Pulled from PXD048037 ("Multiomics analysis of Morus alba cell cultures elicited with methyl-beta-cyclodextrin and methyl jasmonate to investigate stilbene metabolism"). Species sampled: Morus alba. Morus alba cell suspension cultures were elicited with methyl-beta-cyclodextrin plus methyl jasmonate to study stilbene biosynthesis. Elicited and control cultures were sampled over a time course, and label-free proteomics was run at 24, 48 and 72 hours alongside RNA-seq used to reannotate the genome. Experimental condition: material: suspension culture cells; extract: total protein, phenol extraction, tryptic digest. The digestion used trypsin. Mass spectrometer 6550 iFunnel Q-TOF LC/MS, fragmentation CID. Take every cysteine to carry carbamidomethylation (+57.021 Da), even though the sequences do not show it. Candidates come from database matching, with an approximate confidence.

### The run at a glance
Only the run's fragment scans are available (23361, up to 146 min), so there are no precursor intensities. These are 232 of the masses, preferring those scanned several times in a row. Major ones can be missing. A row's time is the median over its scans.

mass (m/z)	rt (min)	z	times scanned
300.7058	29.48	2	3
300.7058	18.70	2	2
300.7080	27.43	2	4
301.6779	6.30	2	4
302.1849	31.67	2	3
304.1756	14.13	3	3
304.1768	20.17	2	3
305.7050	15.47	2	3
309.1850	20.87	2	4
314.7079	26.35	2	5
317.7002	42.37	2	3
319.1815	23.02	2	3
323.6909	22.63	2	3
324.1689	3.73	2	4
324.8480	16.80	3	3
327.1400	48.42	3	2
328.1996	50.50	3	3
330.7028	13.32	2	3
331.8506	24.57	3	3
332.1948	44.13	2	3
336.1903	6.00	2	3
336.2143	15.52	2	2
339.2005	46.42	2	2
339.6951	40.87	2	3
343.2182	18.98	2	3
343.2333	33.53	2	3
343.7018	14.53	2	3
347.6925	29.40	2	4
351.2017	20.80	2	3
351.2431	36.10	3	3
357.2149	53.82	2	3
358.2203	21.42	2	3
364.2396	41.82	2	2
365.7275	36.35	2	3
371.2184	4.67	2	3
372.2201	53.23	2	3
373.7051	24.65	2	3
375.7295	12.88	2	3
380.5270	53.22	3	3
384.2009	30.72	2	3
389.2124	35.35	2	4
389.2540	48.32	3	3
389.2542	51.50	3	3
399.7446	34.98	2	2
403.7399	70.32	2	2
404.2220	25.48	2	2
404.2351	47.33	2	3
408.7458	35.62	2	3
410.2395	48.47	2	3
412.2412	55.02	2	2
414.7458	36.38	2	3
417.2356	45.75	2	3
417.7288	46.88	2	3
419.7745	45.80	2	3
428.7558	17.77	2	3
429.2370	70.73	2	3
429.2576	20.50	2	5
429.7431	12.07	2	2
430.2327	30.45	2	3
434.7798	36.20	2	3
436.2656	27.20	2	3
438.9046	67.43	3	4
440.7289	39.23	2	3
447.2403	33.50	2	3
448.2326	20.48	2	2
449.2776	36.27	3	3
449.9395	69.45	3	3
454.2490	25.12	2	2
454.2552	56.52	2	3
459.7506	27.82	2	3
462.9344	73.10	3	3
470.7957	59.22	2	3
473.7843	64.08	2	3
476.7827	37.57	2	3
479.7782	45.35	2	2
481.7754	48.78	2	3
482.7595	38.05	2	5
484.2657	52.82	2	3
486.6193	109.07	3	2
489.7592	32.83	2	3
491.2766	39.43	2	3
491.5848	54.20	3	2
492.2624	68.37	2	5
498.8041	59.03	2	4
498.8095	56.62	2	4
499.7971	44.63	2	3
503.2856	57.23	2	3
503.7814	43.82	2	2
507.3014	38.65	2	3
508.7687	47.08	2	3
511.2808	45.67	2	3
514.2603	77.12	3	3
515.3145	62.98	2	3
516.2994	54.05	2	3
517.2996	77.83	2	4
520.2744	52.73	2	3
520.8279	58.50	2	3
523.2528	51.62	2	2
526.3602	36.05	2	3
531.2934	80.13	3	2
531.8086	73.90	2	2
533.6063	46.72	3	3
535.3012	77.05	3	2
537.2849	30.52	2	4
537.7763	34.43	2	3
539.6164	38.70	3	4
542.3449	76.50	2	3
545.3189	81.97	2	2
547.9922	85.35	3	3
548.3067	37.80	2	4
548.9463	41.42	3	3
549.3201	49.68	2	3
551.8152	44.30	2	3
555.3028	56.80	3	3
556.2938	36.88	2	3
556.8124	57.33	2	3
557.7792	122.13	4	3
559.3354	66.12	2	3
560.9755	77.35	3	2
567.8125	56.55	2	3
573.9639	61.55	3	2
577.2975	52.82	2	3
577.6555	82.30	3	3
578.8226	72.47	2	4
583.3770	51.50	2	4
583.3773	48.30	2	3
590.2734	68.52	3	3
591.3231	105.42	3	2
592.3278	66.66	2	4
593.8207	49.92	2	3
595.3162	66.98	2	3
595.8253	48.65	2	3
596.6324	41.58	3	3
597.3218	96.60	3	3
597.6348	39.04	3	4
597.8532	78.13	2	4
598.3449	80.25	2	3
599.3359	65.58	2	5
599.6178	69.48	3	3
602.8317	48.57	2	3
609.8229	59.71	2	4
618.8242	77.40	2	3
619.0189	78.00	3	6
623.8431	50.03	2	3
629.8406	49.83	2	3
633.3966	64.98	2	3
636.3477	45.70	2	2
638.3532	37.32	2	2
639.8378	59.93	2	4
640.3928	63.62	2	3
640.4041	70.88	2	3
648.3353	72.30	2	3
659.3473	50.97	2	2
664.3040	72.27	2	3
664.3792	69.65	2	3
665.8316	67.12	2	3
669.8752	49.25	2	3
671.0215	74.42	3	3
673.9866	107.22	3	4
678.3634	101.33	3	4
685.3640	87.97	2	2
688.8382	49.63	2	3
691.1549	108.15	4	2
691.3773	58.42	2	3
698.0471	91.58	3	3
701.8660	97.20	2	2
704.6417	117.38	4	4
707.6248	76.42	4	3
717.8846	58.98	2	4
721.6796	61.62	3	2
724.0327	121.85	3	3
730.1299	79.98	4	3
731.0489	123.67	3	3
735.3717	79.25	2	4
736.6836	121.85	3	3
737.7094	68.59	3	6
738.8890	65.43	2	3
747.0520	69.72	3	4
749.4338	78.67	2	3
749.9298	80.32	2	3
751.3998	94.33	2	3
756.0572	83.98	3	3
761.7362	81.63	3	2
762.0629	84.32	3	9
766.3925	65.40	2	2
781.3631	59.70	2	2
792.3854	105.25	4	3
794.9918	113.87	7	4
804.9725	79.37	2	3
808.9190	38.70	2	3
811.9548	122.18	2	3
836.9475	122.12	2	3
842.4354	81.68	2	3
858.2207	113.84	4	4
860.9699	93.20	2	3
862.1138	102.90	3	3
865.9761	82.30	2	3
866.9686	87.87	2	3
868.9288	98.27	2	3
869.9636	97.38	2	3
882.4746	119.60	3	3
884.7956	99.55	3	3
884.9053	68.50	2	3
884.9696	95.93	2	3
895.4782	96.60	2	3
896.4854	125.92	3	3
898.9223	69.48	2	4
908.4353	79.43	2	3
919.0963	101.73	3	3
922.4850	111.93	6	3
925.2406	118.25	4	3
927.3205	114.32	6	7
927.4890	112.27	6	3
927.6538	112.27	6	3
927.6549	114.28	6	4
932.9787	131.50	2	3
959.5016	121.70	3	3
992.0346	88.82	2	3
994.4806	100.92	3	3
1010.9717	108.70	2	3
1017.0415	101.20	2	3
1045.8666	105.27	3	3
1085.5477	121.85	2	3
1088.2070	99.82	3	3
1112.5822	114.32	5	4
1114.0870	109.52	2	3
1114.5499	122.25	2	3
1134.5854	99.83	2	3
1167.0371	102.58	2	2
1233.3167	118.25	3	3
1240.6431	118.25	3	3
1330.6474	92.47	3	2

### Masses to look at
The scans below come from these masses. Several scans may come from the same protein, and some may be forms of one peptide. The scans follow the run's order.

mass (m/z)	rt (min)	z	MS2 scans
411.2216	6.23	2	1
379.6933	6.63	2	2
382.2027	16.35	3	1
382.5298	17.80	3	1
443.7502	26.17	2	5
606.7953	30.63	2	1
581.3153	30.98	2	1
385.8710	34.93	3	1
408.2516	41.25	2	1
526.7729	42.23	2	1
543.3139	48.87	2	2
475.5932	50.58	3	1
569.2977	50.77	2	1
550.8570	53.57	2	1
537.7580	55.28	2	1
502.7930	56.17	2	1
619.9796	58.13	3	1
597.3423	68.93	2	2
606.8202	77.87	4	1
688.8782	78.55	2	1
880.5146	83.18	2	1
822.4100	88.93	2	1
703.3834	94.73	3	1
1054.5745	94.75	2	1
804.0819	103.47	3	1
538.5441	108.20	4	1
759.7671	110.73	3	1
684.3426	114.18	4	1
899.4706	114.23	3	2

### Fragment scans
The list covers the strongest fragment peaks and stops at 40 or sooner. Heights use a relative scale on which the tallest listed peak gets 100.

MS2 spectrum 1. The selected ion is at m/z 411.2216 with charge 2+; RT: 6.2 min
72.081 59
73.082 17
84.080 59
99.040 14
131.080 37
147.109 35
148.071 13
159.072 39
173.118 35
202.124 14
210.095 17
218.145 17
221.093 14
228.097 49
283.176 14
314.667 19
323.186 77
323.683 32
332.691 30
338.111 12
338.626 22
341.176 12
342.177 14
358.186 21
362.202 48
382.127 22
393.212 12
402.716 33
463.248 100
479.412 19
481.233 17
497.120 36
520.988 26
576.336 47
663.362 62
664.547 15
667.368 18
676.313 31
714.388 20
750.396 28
Match: ASSITGSAK (99%)
Source protein: Uncharacterized protein (L484_001899, W9RXE9, Morus notabilis)
Ion assignments: imm. K-NH3 84.080, a2 131.080, b3-H2O 228.097, y4 362.202, y5 463.248, y6 576.336, y7 663.362, y8 750.396

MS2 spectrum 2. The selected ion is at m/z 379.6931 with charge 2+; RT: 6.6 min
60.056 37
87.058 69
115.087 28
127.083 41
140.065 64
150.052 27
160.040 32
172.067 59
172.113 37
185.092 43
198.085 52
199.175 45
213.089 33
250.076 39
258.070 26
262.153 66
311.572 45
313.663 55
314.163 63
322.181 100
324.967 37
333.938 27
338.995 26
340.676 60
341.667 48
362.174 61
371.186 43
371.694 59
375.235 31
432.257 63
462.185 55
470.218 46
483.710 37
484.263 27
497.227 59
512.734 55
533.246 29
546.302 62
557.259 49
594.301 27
Match: DPNGISR (99%)
Source protein: Polyadenylate-binding protein (L484_027495, W9RY32, Morus notabilis)
Ion assignments: a2 185.092, b2 213.089, y2 262.153, y6-NH3 2+ 313.663, y6 2+ 322.181, prec-NH3 2+ 371.186, y3 375.235, y4 432.257, b5 497.227, y5 546.302

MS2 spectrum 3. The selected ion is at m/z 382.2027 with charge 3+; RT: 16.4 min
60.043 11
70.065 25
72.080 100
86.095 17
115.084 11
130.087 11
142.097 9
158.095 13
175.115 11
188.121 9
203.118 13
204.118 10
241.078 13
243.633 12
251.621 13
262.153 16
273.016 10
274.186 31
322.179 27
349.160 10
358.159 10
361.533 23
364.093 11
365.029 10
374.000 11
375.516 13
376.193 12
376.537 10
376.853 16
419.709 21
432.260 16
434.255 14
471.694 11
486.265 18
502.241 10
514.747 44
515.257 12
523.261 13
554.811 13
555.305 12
Against scan 2, the neutral mass is about 386.21 Da heavier. Shared peaks include that scan's y2, y4 and y6 2+.
Match: VMRDPNGISR (98%)
Source protein: Polyadenylate-binding protein (L484_027495, W9RY32, Morus notabilis)
Ion assignments: imm. P 70.065, imm. V 72.080, imm. L/I 86.095, y1-NH3 158.095, y3 2+ 188.121, a2 203.118, b4 2+ 251.621, y2 262.153, y6 2+ 322.179, prec-H2O 3+ 376.193, y4 432.260, b4 502.241, y9-NH3 2+ 514.747, y9 2+ 523.261

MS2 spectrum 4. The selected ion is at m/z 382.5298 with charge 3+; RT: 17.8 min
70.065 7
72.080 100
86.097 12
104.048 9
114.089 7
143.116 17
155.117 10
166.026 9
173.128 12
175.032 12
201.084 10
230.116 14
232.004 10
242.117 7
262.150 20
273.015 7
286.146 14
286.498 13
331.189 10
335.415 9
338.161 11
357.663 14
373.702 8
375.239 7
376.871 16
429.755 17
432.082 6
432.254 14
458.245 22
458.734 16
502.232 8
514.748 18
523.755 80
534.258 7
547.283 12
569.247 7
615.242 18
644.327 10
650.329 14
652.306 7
Relative to scan 3, the neutral mass is about 0.98 Da heavier. Recurring here: scan 3's y2 and y4. Moved by the same mass, divided by the ion's charge: that scan's y9 2+ to 523.755.
Match: VMRDPN(deam)GISR (99%)
Source protein: Polyadenylate-binding protein (L484_027495, W9RY32, Morus notabilis)
Ion assignments: imm. P 70.065, imm. V 72.080, imm. L/I 86.097, y2 262.150, b6 2+ 357.663, y3 375.239, y4 432.254, y8 2+ 458.245, y9-H2O 2+ 514.748, y9 2+ 523.755, y5 547.283, y6 644.327

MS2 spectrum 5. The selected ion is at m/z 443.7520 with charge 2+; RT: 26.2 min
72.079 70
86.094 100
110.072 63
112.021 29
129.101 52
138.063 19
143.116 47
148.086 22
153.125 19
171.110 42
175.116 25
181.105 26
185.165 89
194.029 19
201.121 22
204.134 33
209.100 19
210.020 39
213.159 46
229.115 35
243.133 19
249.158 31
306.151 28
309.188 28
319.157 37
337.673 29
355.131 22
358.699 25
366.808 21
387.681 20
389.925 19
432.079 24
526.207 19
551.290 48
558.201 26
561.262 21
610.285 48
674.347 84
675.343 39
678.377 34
Match: LVLEQER (25%)
Source protein: U3 small nucleolar RNA-associated protein 18 homolog (L484_012568, W9QCQ7, Morus notabilis), if the peptide is right
Ion assignments: imm. V 72.079, imm. L/I 86.094, y1 175.116, a2 185.165, b2 213.159, y5 2+ 337.673, y4 561.262, y5 674.347

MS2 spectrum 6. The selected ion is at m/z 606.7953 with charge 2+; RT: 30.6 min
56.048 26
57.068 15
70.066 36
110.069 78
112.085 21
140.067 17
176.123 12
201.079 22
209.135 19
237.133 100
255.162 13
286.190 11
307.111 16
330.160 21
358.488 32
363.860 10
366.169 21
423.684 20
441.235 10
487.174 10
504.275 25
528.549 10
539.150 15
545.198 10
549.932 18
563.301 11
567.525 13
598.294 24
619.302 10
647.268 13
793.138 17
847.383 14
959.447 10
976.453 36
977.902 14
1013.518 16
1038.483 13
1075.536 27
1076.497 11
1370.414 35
Match: HVEDLDTIDR (99%)
Source protein: NADH dehydrogenase [ubiquinone] 1 beta subcomplex subunit 9 (L484_004478, W9R9D4, Morus notabilis)
Ion assignments: imm. H 110.069, imm. R-NH3 112.085, b2 237.133, y4 504.275, y5 619.302, y8 976.453

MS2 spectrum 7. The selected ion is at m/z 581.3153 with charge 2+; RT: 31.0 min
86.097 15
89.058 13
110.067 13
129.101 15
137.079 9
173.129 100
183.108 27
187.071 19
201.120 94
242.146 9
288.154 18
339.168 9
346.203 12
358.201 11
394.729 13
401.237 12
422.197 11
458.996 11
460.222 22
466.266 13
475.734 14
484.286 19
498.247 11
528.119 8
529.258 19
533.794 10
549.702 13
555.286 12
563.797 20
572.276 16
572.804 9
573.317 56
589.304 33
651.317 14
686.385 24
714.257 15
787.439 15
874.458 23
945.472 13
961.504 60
Match: TVSSTIINGGGR (99%)
Source protein: C2 domain-containing protein (L484_009515, W9RCA0, Morus notabilis)
Ion assignments: imm. L/I 86.097, a2 173.129, b2 201.120, b3 288.154, y5 460.222, prec-NH3 2+ 572.804, y6 573.317, b6 589.304, y7 686.385, y8 787.439, y9 874.458, y10 961.504

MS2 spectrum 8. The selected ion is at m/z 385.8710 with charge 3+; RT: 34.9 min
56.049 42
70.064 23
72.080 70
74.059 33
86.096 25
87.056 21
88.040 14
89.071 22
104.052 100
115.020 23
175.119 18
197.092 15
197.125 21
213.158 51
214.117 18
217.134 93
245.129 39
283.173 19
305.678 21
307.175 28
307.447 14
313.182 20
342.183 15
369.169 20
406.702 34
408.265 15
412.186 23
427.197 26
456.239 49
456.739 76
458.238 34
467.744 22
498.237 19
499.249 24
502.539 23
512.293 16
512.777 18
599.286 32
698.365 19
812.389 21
Match: MLVNVTADHR (99%)
Source protein: a variant or close relative of Dihydrolipoamide acetyltransferase component of pyruvate dehydrogenase complex (L484_016448, W9R816, Morus notabilis)
Ion assignments: imm. V 72.080, imm. T 74.059, imm. L/I 86.096, imm. D 88.040, imm. M 104.052, y1 175.119, internal LV 213.158, internal VN 214.117, a2 217.134, b2 245.129, y7 2+ 406.702, y3 427.197, y8 2+ 456.239, b4 458.238, y4 498.237, y9 2+ 512.777, y5 599.286, y6 698.365, y7 812.389

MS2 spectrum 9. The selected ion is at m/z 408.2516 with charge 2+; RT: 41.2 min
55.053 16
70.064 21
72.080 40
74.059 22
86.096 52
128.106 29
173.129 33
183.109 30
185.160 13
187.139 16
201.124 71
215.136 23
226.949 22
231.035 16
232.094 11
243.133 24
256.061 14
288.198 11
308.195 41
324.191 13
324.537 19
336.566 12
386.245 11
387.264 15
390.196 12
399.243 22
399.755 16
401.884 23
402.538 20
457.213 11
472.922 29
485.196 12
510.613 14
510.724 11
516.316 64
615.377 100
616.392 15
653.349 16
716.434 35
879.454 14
Match: VTVEVLR (80%)
Source protein: Protease Do-like 1 (L484_020508, W9SPU6, Morus notabilis), if the peptide is right
Ion assignments: imm. V 72.080, imm. T 74.059, imm. L/I 86.096, a2 173.129, b2-H2O 183.109, b2 201.124, y2 288.198, y5 2+ 308.195, y3 387.264, prec-H2O 2+ 399.243, y4 516.316, y5 615.377, y6 716.434

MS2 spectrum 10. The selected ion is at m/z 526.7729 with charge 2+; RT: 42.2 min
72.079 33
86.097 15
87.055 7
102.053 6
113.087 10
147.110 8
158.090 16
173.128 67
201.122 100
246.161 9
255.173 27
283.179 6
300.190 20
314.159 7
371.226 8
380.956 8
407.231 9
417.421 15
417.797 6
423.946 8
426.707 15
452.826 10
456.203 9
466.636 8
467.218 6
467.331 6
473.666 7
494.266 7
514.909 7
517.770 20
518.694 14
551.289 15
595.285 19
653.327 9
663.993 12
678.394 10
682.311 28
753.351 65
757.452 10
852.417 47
Match: SLVASSFADR (90%)
Source protein: acetylornithine transaminase (L484_016256, W9R2Z0, Morus notabilis)
Ion assignments: imm. V 72.079, imm. L/I 86.097, y1-NH3 158.090, a2 173.128, b2 201.122, b3 300.190, b4 371.226, y8 2+ 426.707, y5 595.285, y6 682.311, y7 753.351, y8 852.417

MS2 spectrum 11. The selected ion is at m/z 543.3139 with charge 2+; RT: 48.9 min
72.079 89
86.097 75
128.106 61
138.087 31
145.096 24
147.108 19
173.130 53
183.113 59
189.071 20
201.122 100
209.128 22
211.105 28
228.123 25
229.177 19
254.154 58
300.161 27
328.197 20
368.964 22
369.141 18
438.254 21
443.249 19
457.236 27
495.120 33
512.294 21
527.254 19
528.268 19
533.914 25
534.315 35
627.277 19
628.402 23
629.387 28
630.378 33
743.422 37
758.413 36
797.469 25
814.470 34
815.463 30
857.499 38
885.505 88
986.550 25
Match: VTAADLSLAPK (99%)
Source protein: Glutathione S-transferase (L484_025426, W9RCX8, Morus notabilis)
Ion assignments: imm. V 72.079, imm. L/I 86.097, a2 173.130, b2-H2O 183.113, b2 201.122, b3-H2O 254.154, y9 2+ 443.249, prec-H2O 2+ 534.315, y6 628.402, y7 743.422, y8 814.470, y9 885.505, y10 986.550

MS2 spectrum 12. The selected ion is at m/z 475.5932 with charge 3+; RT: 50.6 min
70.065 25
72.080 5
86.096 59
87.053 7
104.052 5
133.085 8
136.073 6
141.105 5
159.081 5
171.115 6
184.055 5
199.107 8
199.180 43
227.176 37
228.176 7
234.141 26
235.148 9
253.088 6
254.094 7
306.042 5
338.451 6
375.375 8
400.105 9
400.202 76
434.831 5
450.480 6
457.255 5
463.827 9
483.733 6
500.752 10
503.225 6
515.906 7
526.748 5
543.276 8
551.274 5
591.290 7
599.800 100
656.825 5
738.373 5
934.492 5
Match: LLPTGNMVLHDSK (90%)
Source protein: Epidermis-specific secreted glycoprotein EP1 (L484_018656, W9SNF9, Morus notabilis)
Ion assignments: imm. P 70.065, imm. V 72.080, imm. L/I 86.096, imm. M 104.052, internal PT-CO 171.115, internal PT 199.107, a2 199.180, b2 227.176, y11 3+ 400.202, y9 2+ 500.752, y10 2+ 551.274, y11-NH3 2+ 591.290, y11 2+ 599.800

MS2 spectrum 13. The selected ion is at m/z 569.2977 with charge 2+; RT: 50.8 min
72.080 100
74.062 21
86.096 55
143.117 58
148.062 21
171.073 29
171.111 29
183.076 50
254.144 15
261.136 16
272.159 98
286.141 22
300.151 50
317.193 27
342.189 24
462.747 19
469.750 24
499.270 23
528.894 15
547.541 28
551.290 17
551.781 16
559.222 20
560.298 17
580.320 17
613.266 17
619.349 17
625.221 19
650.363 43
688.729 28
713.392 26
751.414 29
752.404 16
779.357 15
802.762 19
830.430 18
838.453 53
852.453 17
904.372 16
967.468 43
Match: (ac)-SAVSTAGYLAR (90%)
Source protein: NADH dehydrogenase [ubiquinone] 1 beta subcomplex subunit 9 (L484_004478, W9R9D4, Morus notabilis)
Ion assignments: imm. V 72.080, imm. L/I 86.096, internal AV-CO 143.117, internal AV 171.111, b2-H2O 183.076, a3 272.159, b3 300.151, prec-H2O 2+ 560.298, y6 650.363, y7 751.414, b8 779.357, y8 838.453

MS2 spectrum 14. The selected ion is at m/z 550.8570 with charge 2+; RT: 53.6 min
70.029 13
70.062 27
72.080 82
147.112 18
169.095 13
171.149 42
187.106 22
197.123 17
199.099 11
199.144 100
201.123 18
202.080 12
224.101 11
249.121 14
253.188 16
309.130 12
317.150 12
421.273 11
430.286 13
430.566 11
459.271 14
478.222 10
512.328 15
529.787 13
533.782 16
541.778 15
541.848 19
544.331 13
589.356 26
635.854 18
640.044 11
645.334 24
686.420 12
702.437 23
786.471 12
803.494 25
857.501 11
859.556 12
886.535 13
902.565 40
Match: VVVTLIK(carb)ASK (80%) or VVVTLIKASK(carb) (10%)
The site of the modification is ambiguous.
Source protein: Calcyclin-binding protein (L484_021659, W9S6M3, Morus notabilis)
Ion assignments under the best match: imm. V 72.080, y1 147.112, a2 171.149, b2 199.144, internal VT 201.123, prec-H2O 2+ 541.848, y5 589.356, y6 702.437, y7-NH3 786.471, y7 803.494, y8 902.565

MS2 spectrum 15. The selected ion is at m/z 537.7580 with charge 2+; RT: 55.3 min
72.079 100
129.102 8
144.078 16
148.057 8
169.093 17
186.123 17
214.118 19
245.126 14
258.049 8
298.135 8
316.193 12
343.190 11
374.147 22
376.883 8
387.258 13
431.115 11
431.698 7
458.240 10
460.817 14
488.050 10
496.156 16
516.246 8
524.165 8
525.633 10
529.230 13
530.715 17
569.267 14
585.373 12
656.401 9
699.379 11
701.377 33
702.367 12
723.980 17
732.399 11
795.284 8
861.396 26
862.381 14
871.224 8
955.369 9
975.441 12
Match: VNCPFYFK (90%)
Source protein: Splicing factor U2af small subunit B (L484_003564, W9R317, Morus notabilis)
Ion assignments: imm. V 72.079, y1-H2O 129.102, a2 186.123, b2 214.118, b3 374.147, y5 701.377, y6 861.396, y7 975.441

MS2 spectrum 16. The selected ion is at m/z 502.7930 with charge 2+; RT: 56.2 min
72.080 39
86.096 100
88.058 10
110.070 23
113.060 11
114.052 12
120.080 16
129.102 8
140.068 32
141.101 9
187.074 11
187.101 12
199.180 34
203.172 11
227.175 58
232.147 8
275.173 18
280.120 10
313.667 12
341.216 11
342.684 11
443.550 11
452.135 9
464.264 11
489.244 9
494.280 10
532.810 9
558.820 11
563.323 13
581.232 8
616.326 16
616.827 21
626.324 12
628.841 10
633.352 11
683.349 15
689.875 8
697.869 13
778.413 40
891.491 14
Match: LLNQEIFK (90%)
Source protein: KH domain-containing protein (L484_008772, W9R7P4, Morus notabilis)
Ion assignments: imm. L/I 86.096, imm. F 120.080, y1-H2O 129.102, a2 199.180, b2 227.175, b3 341.216, prec-NH3 2+ 494.280, y6 778.413, y7 891.491

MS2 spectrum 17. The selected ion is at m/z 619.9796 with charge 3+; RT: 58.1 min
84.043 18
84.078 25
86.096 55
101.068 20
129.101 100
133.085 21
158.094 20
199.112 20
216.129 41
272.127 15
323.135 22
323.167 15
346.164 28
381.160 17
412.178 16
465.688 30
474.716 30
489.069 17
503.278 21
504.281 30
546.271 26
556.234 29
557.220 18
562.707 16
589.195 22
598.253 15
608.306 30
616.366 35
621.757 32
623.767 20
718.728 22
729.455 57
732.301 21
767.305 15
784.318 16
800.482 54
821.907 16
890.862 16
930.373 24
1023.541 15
Match: SKDPNDGSEQALLNELK (90%)
Source protein: Glutathione S-transferase (L484_025426, W9RCX8, Morus notabilis)
Ion assignments: imm. E-H2O 84.043, imm. L/I 86.096, y1-H2O 129.101, b2-NH3 199.112, b9 2+ 465.688, y4 503.278, b11-H2O 2+ 556.234, y5 616.366, y6 729.455, b8-NH3 784.318, y7 800.482, y15 2+ 821.907, b9 930.373

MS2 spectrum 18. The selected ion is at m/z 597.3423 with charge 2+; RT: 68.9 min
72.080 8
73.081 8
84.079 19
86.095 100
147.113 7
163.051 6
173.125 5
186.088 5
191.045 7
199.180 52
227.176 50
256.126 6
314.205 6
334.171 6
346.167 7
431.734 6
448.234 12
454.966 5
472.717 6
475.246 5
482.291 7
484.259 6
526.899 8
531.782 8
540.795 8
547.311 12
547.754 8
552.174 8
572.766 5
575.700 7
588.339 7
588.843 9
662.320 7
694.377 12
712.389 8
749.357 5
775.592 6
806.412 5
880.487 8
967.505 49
Match: LLSSVFVDSVK (99%)
Source protein: Riboflavin synthase (L484_009818, W9STD1, Morus notabilis)
Ion assignments: imm. V 72.080, imm. K-NH3 84.079, imm. L/I 86.095, y1 147.113, a2 199.180, b2 227.176, b3 314.205, y8-H2O 2+ 431.734, y4 448.234, y9-H2O 2+ 475.246, b5-H2O 482.291, y9 2+ 484.259, y10 2+ 540.795, y5 547.311, prec-H2O 2+ 588.339, prec-H2O 2+ isotope 588.843, y6 694.377, y8 880.487, y9 967.505

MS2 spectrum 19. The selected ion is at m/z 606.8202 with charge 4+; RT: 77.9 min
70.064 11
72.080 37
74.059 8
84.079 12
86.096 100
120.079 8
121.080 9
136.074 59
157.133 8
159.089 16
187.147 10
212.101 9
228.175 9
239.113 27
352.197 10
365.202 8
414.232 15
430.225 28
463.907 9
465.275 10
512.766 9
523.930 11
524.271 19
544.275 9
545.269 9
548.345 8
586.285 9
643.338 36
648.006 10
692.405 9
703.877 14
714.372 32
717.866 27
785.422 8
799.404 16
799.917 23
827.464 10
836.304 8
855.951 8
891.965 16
Match: THLINLSDKPEWYLAVNPEGK (99%)
Source protein: Glutathione S-transferase (L484_025426, W9RCX8, Morus notabilis)
Ion assignments: imm. P 70.064, imm. V 72.080, y1 2+ 74.059, imm. K-NH3 84.079, imm. L/I 86.096, imm. Y 136.074, imm. W 159.089, internal NP 212.101, b2 239.113, b3 352.197, y8 2+ 414.232, y4 430.225, b4 465.275, y5 544.275, y6 643.338, b6 692.405, y7 714.372, b12 2+ 717.866, b13 2+ 799.404, y8 827.464, b14 2+ 855.951

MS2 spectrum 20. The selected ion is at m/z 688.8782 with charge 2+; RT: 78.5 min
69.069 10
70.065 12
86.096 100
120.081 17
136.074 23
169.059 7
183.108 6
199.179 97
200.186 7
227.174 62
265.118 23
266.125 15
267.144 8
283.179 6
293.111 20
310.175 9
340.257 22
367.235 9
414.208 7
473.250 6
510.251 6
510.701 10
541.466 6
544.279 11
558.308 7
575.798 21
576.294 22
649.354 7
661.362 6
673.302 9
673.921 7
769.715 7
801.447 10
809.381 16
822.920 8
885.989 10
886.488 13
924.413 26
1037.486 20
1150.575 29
Match: IILLDCPLEYK (99%)
Source protein: T-complex protein 1 subunit gamma (L484_020407, W9RFH2, Morus notabilis)
Ion assignments: imm. P 70.065, imm. L/I 86.096, imm. Y 136.074, a2 199.179, b2 227.174, internal EY-CO 265.118, internal EY 293.111, y2 310.175, b3 340.257, y5 649.354, y6 809.381, y7 924.413, y8 1037.486, y9 1150.575

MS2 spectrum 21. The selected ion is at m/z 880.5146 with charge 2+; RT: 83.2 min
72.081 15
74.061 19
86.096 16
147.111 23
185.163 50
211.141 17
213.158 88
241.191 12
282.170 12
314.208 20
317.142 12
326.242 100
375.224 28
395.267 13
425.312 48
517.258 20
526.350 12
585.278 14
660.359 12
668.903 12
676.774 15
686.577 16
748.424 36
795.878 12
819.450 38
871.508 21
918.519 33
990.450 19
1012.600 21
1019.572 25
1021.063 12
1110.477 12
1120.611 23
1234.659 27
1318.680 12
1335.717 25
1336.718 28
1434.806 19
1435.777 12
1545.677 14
Match: VLIVTNTTVAPLYLDK (99%)
Source protein: 3-dehydroquinate synthase, chloroplastic (L484_026650, W9SKI7, Morus notabilis)
Ion assignments: imm. V 72.081, imm. L/I 86.096, y1 147.111, a2 185.163, internal PL 211.141, b2 213.158, internal IVT 314.208, internal TNT 317.142, b3 326.242, y3 375.224, b4 425.312, b5 526.350, y6 748.424, y7 819.450, prec-H2O 2+ 871.508, y8 918.519, b10 1012.600, y9 1019.572, y10 1120.611, y11 1234.659, y12-NH3 1318.680, y12 1335.717, y12 isotope 1336.718, y13 1434.806

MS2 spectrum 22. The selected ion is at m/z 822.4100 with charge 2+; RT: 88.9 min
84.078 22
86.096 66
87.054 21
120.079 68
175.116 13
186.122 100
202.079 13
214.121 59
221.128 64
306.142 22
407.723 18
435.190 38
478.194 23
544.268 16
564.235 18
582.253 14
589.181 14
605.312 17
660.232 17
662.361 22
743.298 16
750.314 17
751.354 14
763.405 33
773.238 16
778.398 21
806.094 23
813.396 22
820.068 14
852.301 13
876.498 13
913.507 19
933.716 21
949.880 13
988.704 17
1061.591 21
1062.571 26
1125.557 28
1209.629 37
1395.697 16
Match: TFGEFGELTSVAVMR (99%)
Source protein: Polyadenylate-binding protein (L484_027495, W9RY32, Morus notabilis)
Ion assignments: imm. L/I 86.096, imm. F 120.079, y1 175.116, a2 221.128, b3 306.142, b4 435.190, b5-H2O 564.235, b5 582.253, y11 2+ 605.312, y6 662.361, b7-H2O 750.314, y7 763.405, prec-H2O 2+ 813.396, y8 876.498, y10 1062.571, y11 1209.629, y13 1395.697

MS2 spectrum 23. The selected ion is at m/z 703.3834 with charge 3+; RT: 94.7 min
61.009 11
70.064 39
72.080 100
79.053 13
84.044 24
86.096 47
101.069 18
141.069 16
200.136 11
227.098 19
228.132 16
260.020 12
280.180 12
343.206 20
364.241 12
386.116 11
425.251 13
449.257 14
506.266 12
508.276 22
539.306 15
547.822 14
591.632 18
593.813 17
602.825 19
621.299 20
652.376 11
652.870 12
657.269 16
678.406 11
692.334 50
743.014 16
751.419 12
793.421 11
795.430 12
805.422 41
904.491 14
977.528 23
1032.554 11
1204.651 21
Match: APAILEVGPEVQVLADYPAR (90%)
Source protein: glutaminase (L484_007670, W9RH61, Morus notabilis)
Ion assignments: imm. P 70.064, imm. V 72.080, imm. E-H2O 84.044, imm. L/I 86.096, internal VQ 228.132, y3 343.206, y4 506.266, y5 621.299, y6 692.334, y7 805.422, y8 904.491, b10 977.528, y9 1032.554, b12 1204.651

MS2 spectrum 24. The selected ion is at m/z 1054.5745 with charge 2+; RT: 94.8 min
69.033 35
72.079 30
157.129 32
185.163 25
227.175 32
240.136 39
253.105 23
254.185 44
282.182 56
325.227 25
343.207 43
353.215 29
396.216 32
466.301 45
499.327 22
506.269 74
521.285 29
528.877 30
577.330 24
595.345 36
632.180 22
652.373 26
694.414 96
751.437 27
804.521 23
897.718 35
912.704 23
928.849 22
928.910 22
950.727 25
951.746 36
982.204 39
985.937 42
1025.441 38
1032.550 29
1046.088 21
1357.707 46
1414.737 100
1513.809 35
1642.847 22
Same neutral mass as scan 23, at another charge and at about the same time. Shared peaks include that scan's y3, y4 and y9.
Match: APAILEVGPEVQVLADYPAR (90%)
Source protein: glutaminase (L484_007670, W9RH61, Morus notabilis)
Ion assignments: imm. V 72.079, internal IL 227.175, b3 240.136, internal PAI 282.182, y3 343.207, b4 353.215, b5 466.301, y4 506.269, b6-H2O 577.330, b6 595.345, b7 694.414, b8 751.437, y9 1032.550, y12 1357.707, y13 1414.737, y14 1513.809, y15 1642.847

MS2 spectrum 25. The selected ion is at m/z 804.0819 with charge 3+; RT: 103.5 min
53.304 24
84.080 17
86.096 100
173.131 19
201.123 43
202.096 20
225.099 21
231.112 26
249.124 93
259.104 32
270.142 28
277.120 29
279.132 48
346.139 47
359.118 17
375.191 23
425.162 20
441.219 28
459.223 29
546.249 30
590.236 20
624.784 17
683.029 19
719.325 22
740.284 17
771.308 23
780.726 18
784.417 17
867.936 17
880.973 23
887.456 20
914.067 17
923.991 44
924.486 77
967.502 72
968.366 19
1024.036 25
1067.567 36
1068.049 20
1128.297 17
Match: EFSLSSTDLFHSPAGFVQLSLK (60%)
Source protein: C2 domain-containing protein (L484_009515, W9RCA0, Morus notabilis), if the peptide is right
Ion assignments: imm. K-NH3 84.080, imm. L/I 86.096, internal SL 201.123, internal HS 225.099, a2 249.124, b2-H2O 259.104, b2 277.120, b3-H2O 346.139, internal SLSS 375.191, b4-H2O 459.223, b5-H2O 546.249, y17 2+ 923.991, y17 2+ isotope 924.486, y18 2+ 967.502, y19 2+ 1024.036, y20 2+ 1067.567

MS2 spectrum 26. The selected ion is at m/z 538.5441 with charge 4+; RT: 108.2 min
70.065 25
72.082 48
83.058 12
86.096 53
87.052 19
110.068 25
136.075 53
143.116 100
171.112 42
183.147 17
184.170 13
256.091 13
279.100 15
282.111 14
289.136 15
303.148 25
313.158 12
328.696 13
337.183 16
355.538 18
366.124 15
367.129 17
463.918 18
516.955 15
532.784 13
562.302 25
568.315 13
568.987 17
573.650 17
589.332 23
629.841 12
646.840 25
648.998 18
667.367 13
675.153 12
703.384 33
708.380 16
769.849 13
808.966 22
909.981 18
Match: AVYDSPILDLLFHGAQVHR (90%)
Source protein: biotin synthase (L484_024696, W9RFB7, Morus notabilis)
Ion assignments: imm. P 70.065, imm. V 72.082, imm. L/I 86.096, imm. H 110.068, imm. Y 136.075, a2 143.116, b2 171.112, internal YDS 366.124, y9 2+ 532.784, y15 3+ 568.315, y10 2+ 589.332, y11 2+ 646.840, y6 667.367, y12 2+ 703.384

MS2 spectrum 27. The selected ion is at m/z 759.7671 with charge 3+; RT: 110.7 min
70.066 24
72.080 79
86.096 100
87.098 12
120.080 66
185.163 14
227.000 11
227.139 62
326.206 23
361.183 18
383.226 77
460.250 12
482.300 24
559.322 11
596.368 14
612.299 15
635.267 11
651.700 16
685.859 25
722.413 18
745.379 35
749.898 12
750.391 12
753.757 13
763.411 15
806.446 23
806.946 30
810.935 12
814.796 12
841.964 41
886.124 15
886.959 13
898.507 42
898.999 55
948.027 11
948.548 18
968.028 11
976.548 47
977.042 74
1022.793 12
Match: (ac)-ALVGVLALQGSFNEHIAALRR (90%)
Source protein: glutaminase (L484_007670, W9RH61, Morus notabilis)
Ion assignments: imm. V 72.080, imm. L/I 86.096, imm. L/I isotope 87.098, imm. F 120.080, b2 227.139, b3 326.206, b4 383.226, b5 482.300, y12 2+ 685.859, y13 2+ 749.898, prec-H2O 3+ 753.757, y14 2+ 806.446, y14 2+ isotope 806.946, y15 2+ 841.964, y16 2+ 898.507, y17 2+ 948.027, y8-NH3 948.548, y18-NH3 2+ 968.028, y18 2+ 976.548, y18 2+ isotope 977.042

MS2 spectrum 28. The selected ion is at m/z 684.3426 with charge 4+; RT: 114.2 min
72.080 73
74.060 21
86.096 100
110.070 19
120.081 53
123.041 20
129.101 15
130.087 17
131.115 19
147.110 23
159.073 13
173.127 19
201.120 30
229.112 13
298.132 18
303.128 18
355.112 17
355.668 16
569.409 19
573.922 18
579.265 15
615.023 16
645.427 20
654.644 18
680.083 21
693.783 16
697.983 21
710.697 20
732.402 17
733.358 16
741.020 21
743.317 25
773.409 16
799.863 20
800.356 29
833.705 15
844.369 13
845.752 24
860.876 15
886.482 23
Match: VTGMLLEMDQTEVLHLLESPEALK with a potassium ion in place of a proton (+37.956 Da); the site is not settled (35%)
Source protein: Polyadenylate-binding protein (L484_027495, W9RY32, Morus notabilis), if the peptide is right
Ion assignments: imm. V 72.080, y1 2+ 74.060, imm. L/I 86.096, imm. H 110.070, y1-H2O 129.101, y1-NH3 130.087, y1 147.110, a2 173.127, b2 201.120, prec-NH3 4+ 680.083, y7 773.409, y8 886.482

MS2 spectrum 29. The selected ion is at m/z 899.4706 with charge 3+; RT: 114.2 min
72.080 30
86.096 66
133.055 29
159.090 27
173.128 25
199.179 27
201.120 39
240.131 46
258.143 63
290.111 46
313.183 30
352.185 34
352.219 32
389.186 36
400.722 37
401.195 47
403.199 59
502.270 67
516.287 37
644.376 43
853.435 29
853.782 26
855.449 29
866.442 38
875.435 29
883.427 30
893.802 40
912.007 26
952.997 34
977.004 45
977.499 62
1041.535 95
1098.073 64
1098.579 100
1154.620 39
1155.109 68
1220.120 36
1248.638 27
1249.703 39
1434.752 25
Match: VTGMLLEMDQTEVLHLLESPEALK (90%)
Source protein: Polyadenylate-binding protein (L484_027495, W9RY32, Morus notabilis)
Ion assignments: imm. V 72.080, imm. L/I 86.096, a2 173.128, b2 201.120, b3-H2O 240.131, b3 258.143, b4 389.186, internal TGML 403.199, b5 502.270, y23 3+ 866.442, b8 875.435, prec-NH3 3+ 893.802, y17 2+ 977.004, y17 2+ isotope 977.499, y18 2+ 1041.535, y19 2+ 1098.073, y19 2+ isotope 1098.579, y20 2+ 1154.620, y21 2+ 1220.120, y22 2+ 1248.638, y11 1249.703

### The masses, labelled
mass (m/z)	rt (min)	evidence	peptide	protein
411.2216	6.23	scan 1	ASSITGSAK	Uncharacterized protein (W9RXE9)
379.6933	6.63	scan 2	DPNGISR	Polyadenylate-binding protein (W9RY32)
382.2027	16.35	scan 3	VMRDPNGISR	Polyadenylate-binding protein (W9RY32)
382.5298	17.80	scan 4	VMRDPN(deam)GISR	Polyadenylate-binding protein (W9RY32)
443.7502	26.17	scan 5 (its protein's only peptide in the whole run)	LVLEQER (only a guess)	U3 small nucleolar RNA-associated protein 18 homolog (W9QCQ7), if the peptide is right (rests on one peptide)
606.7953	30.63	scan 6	HVEDLDTIDR	NADH dehydrogenase [ubiquinone] 1 beta subcomplex subunit 9 (W9R9D4)
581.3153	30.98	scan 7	TVSSTIINGGGR	C2 domain-containing protein (W9RCA0)
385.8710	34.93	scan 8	MLVNVTADHR	a variant or close relative of Dihydrolipoamide acetyltransferase component of pyruvate dehydrogenase complex (W9R816)
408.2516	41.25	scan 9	VTVEVLR (uncertain)	Protease Do-like 1 (W9SPU6), if the peptide is right
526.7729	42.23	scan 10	SLVASSFADR	acetylornithine transaminase (W9R2Z0)
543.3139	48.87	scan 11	VTAADLSLAPK	Glutathione S-transferase (W9RCX8)
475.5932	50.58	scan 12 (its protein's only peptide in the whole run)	LLPTGNMVLHDSK	Epidermis-specific secreted glycoprotein EP1 (W9SNF9) (rests on one peptide)
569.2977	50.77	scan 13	(ac)-SAVSTAGYLAR	NADH dehydrogenase [ubiquinone] 1 beta subcomplex subunit 9 (W9R9D4)
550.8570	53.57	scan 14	VVVTLIK(carb)ASK (site uncertain)	Calcyclin-binding protein (W9S6M3)
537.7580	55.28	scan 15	VNCPFYFK	Splicing factor U2af small subunit B (W9R317)
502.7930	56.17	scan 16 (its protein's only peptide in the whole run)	LLNQEIFK	KH domain-containing protein (W9R7P4) (rests on one peptide)
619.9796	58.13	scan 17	SKDPNDGSEQALLNELK	Glutathione S-transferase (W9RCX8)
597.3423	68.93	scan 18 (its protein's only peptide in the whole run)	LLSSVFVDSVK	Riboflavin synthase (W9STD1) (rests on one peptide)
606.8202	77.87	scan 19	THLINLSDKPEWYLAVNPEGK	Glutathione S-transferase (W9RCX8)
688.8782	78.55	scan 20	IILLDCPLEYK	T-complex protein 1 subunit gamma (W9RFH2)
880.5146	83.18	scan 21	VLIVTNTTVAPLYLDK	3-dehydroquinate synthase, chloroplastic (W9SKI7)
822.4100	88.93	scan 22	TFGEFGELTSVAVMR	Polyadenylate-binding protein (W9RY32)
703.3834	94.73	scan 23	APAILEVGPEVQVLADYPAR	glutaminase (W9RH61)
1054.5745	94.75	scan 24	APAILEVGPEVQVLADYPAR	glutaminase (W9RH61)
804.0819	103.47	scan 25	EFSLSSTDLFHSPAGFVQLSLK (uncertain)	C2 domain-containing protein (W9RCA0), if the peptide is right
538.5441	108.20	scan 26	AVYDSPILDLLFHGAQVHR	biotin synthase (W9RFB7)
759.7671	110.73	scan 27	(ac)-ALVGVLALQGSFNEHIAALRR	glutaminase (W9RH61)
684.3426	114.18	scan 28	VTGMLLEMDQTEVLHLLESPEALK plus a potassium ion in place of a proton (+37.956 Da), site not determined (only a guess)	Polyadenylate-binding protein (W9RY32), if the peptide is right
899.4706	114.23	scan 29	VTGMLLEMDQTEVLHLLESPEALK	Polyadenylate-binding protein (W9RY32)

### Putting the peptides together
- Scans 2, 3, 4, 22 and 29: 4 peptides of Polyadenylate-binding protein (L484_027495, W9RY32, Morus notabilis). These scans cover residues 228-242, 343-352 and 591-614 of its 651 residues. Scan 28 may belong here too.
- Scans 6 and 13: 2 peptides of NADH dehydrogenase [ubiquinone] 1 beta subcomplex subunit 9 (L484_004478, W9R9D4, Morus notabilis). These scans cover residues 2-12 and 57-66 of its 117 residues.
- Scans 11, 17 and 19: 3 peptides of Glutathione S-transferase (L484_025426, W9RCX8, Morus notabilis). These scans cover residues 39-59, 112-128 and 146-156 of its 242 residues.
- Scans 23, 24 and 27: 2 peptides of glutaminase (L484_007670, W9RH61, Morus notabilis). These scans cover residues 2-22 and 145-164 of its 251 residues.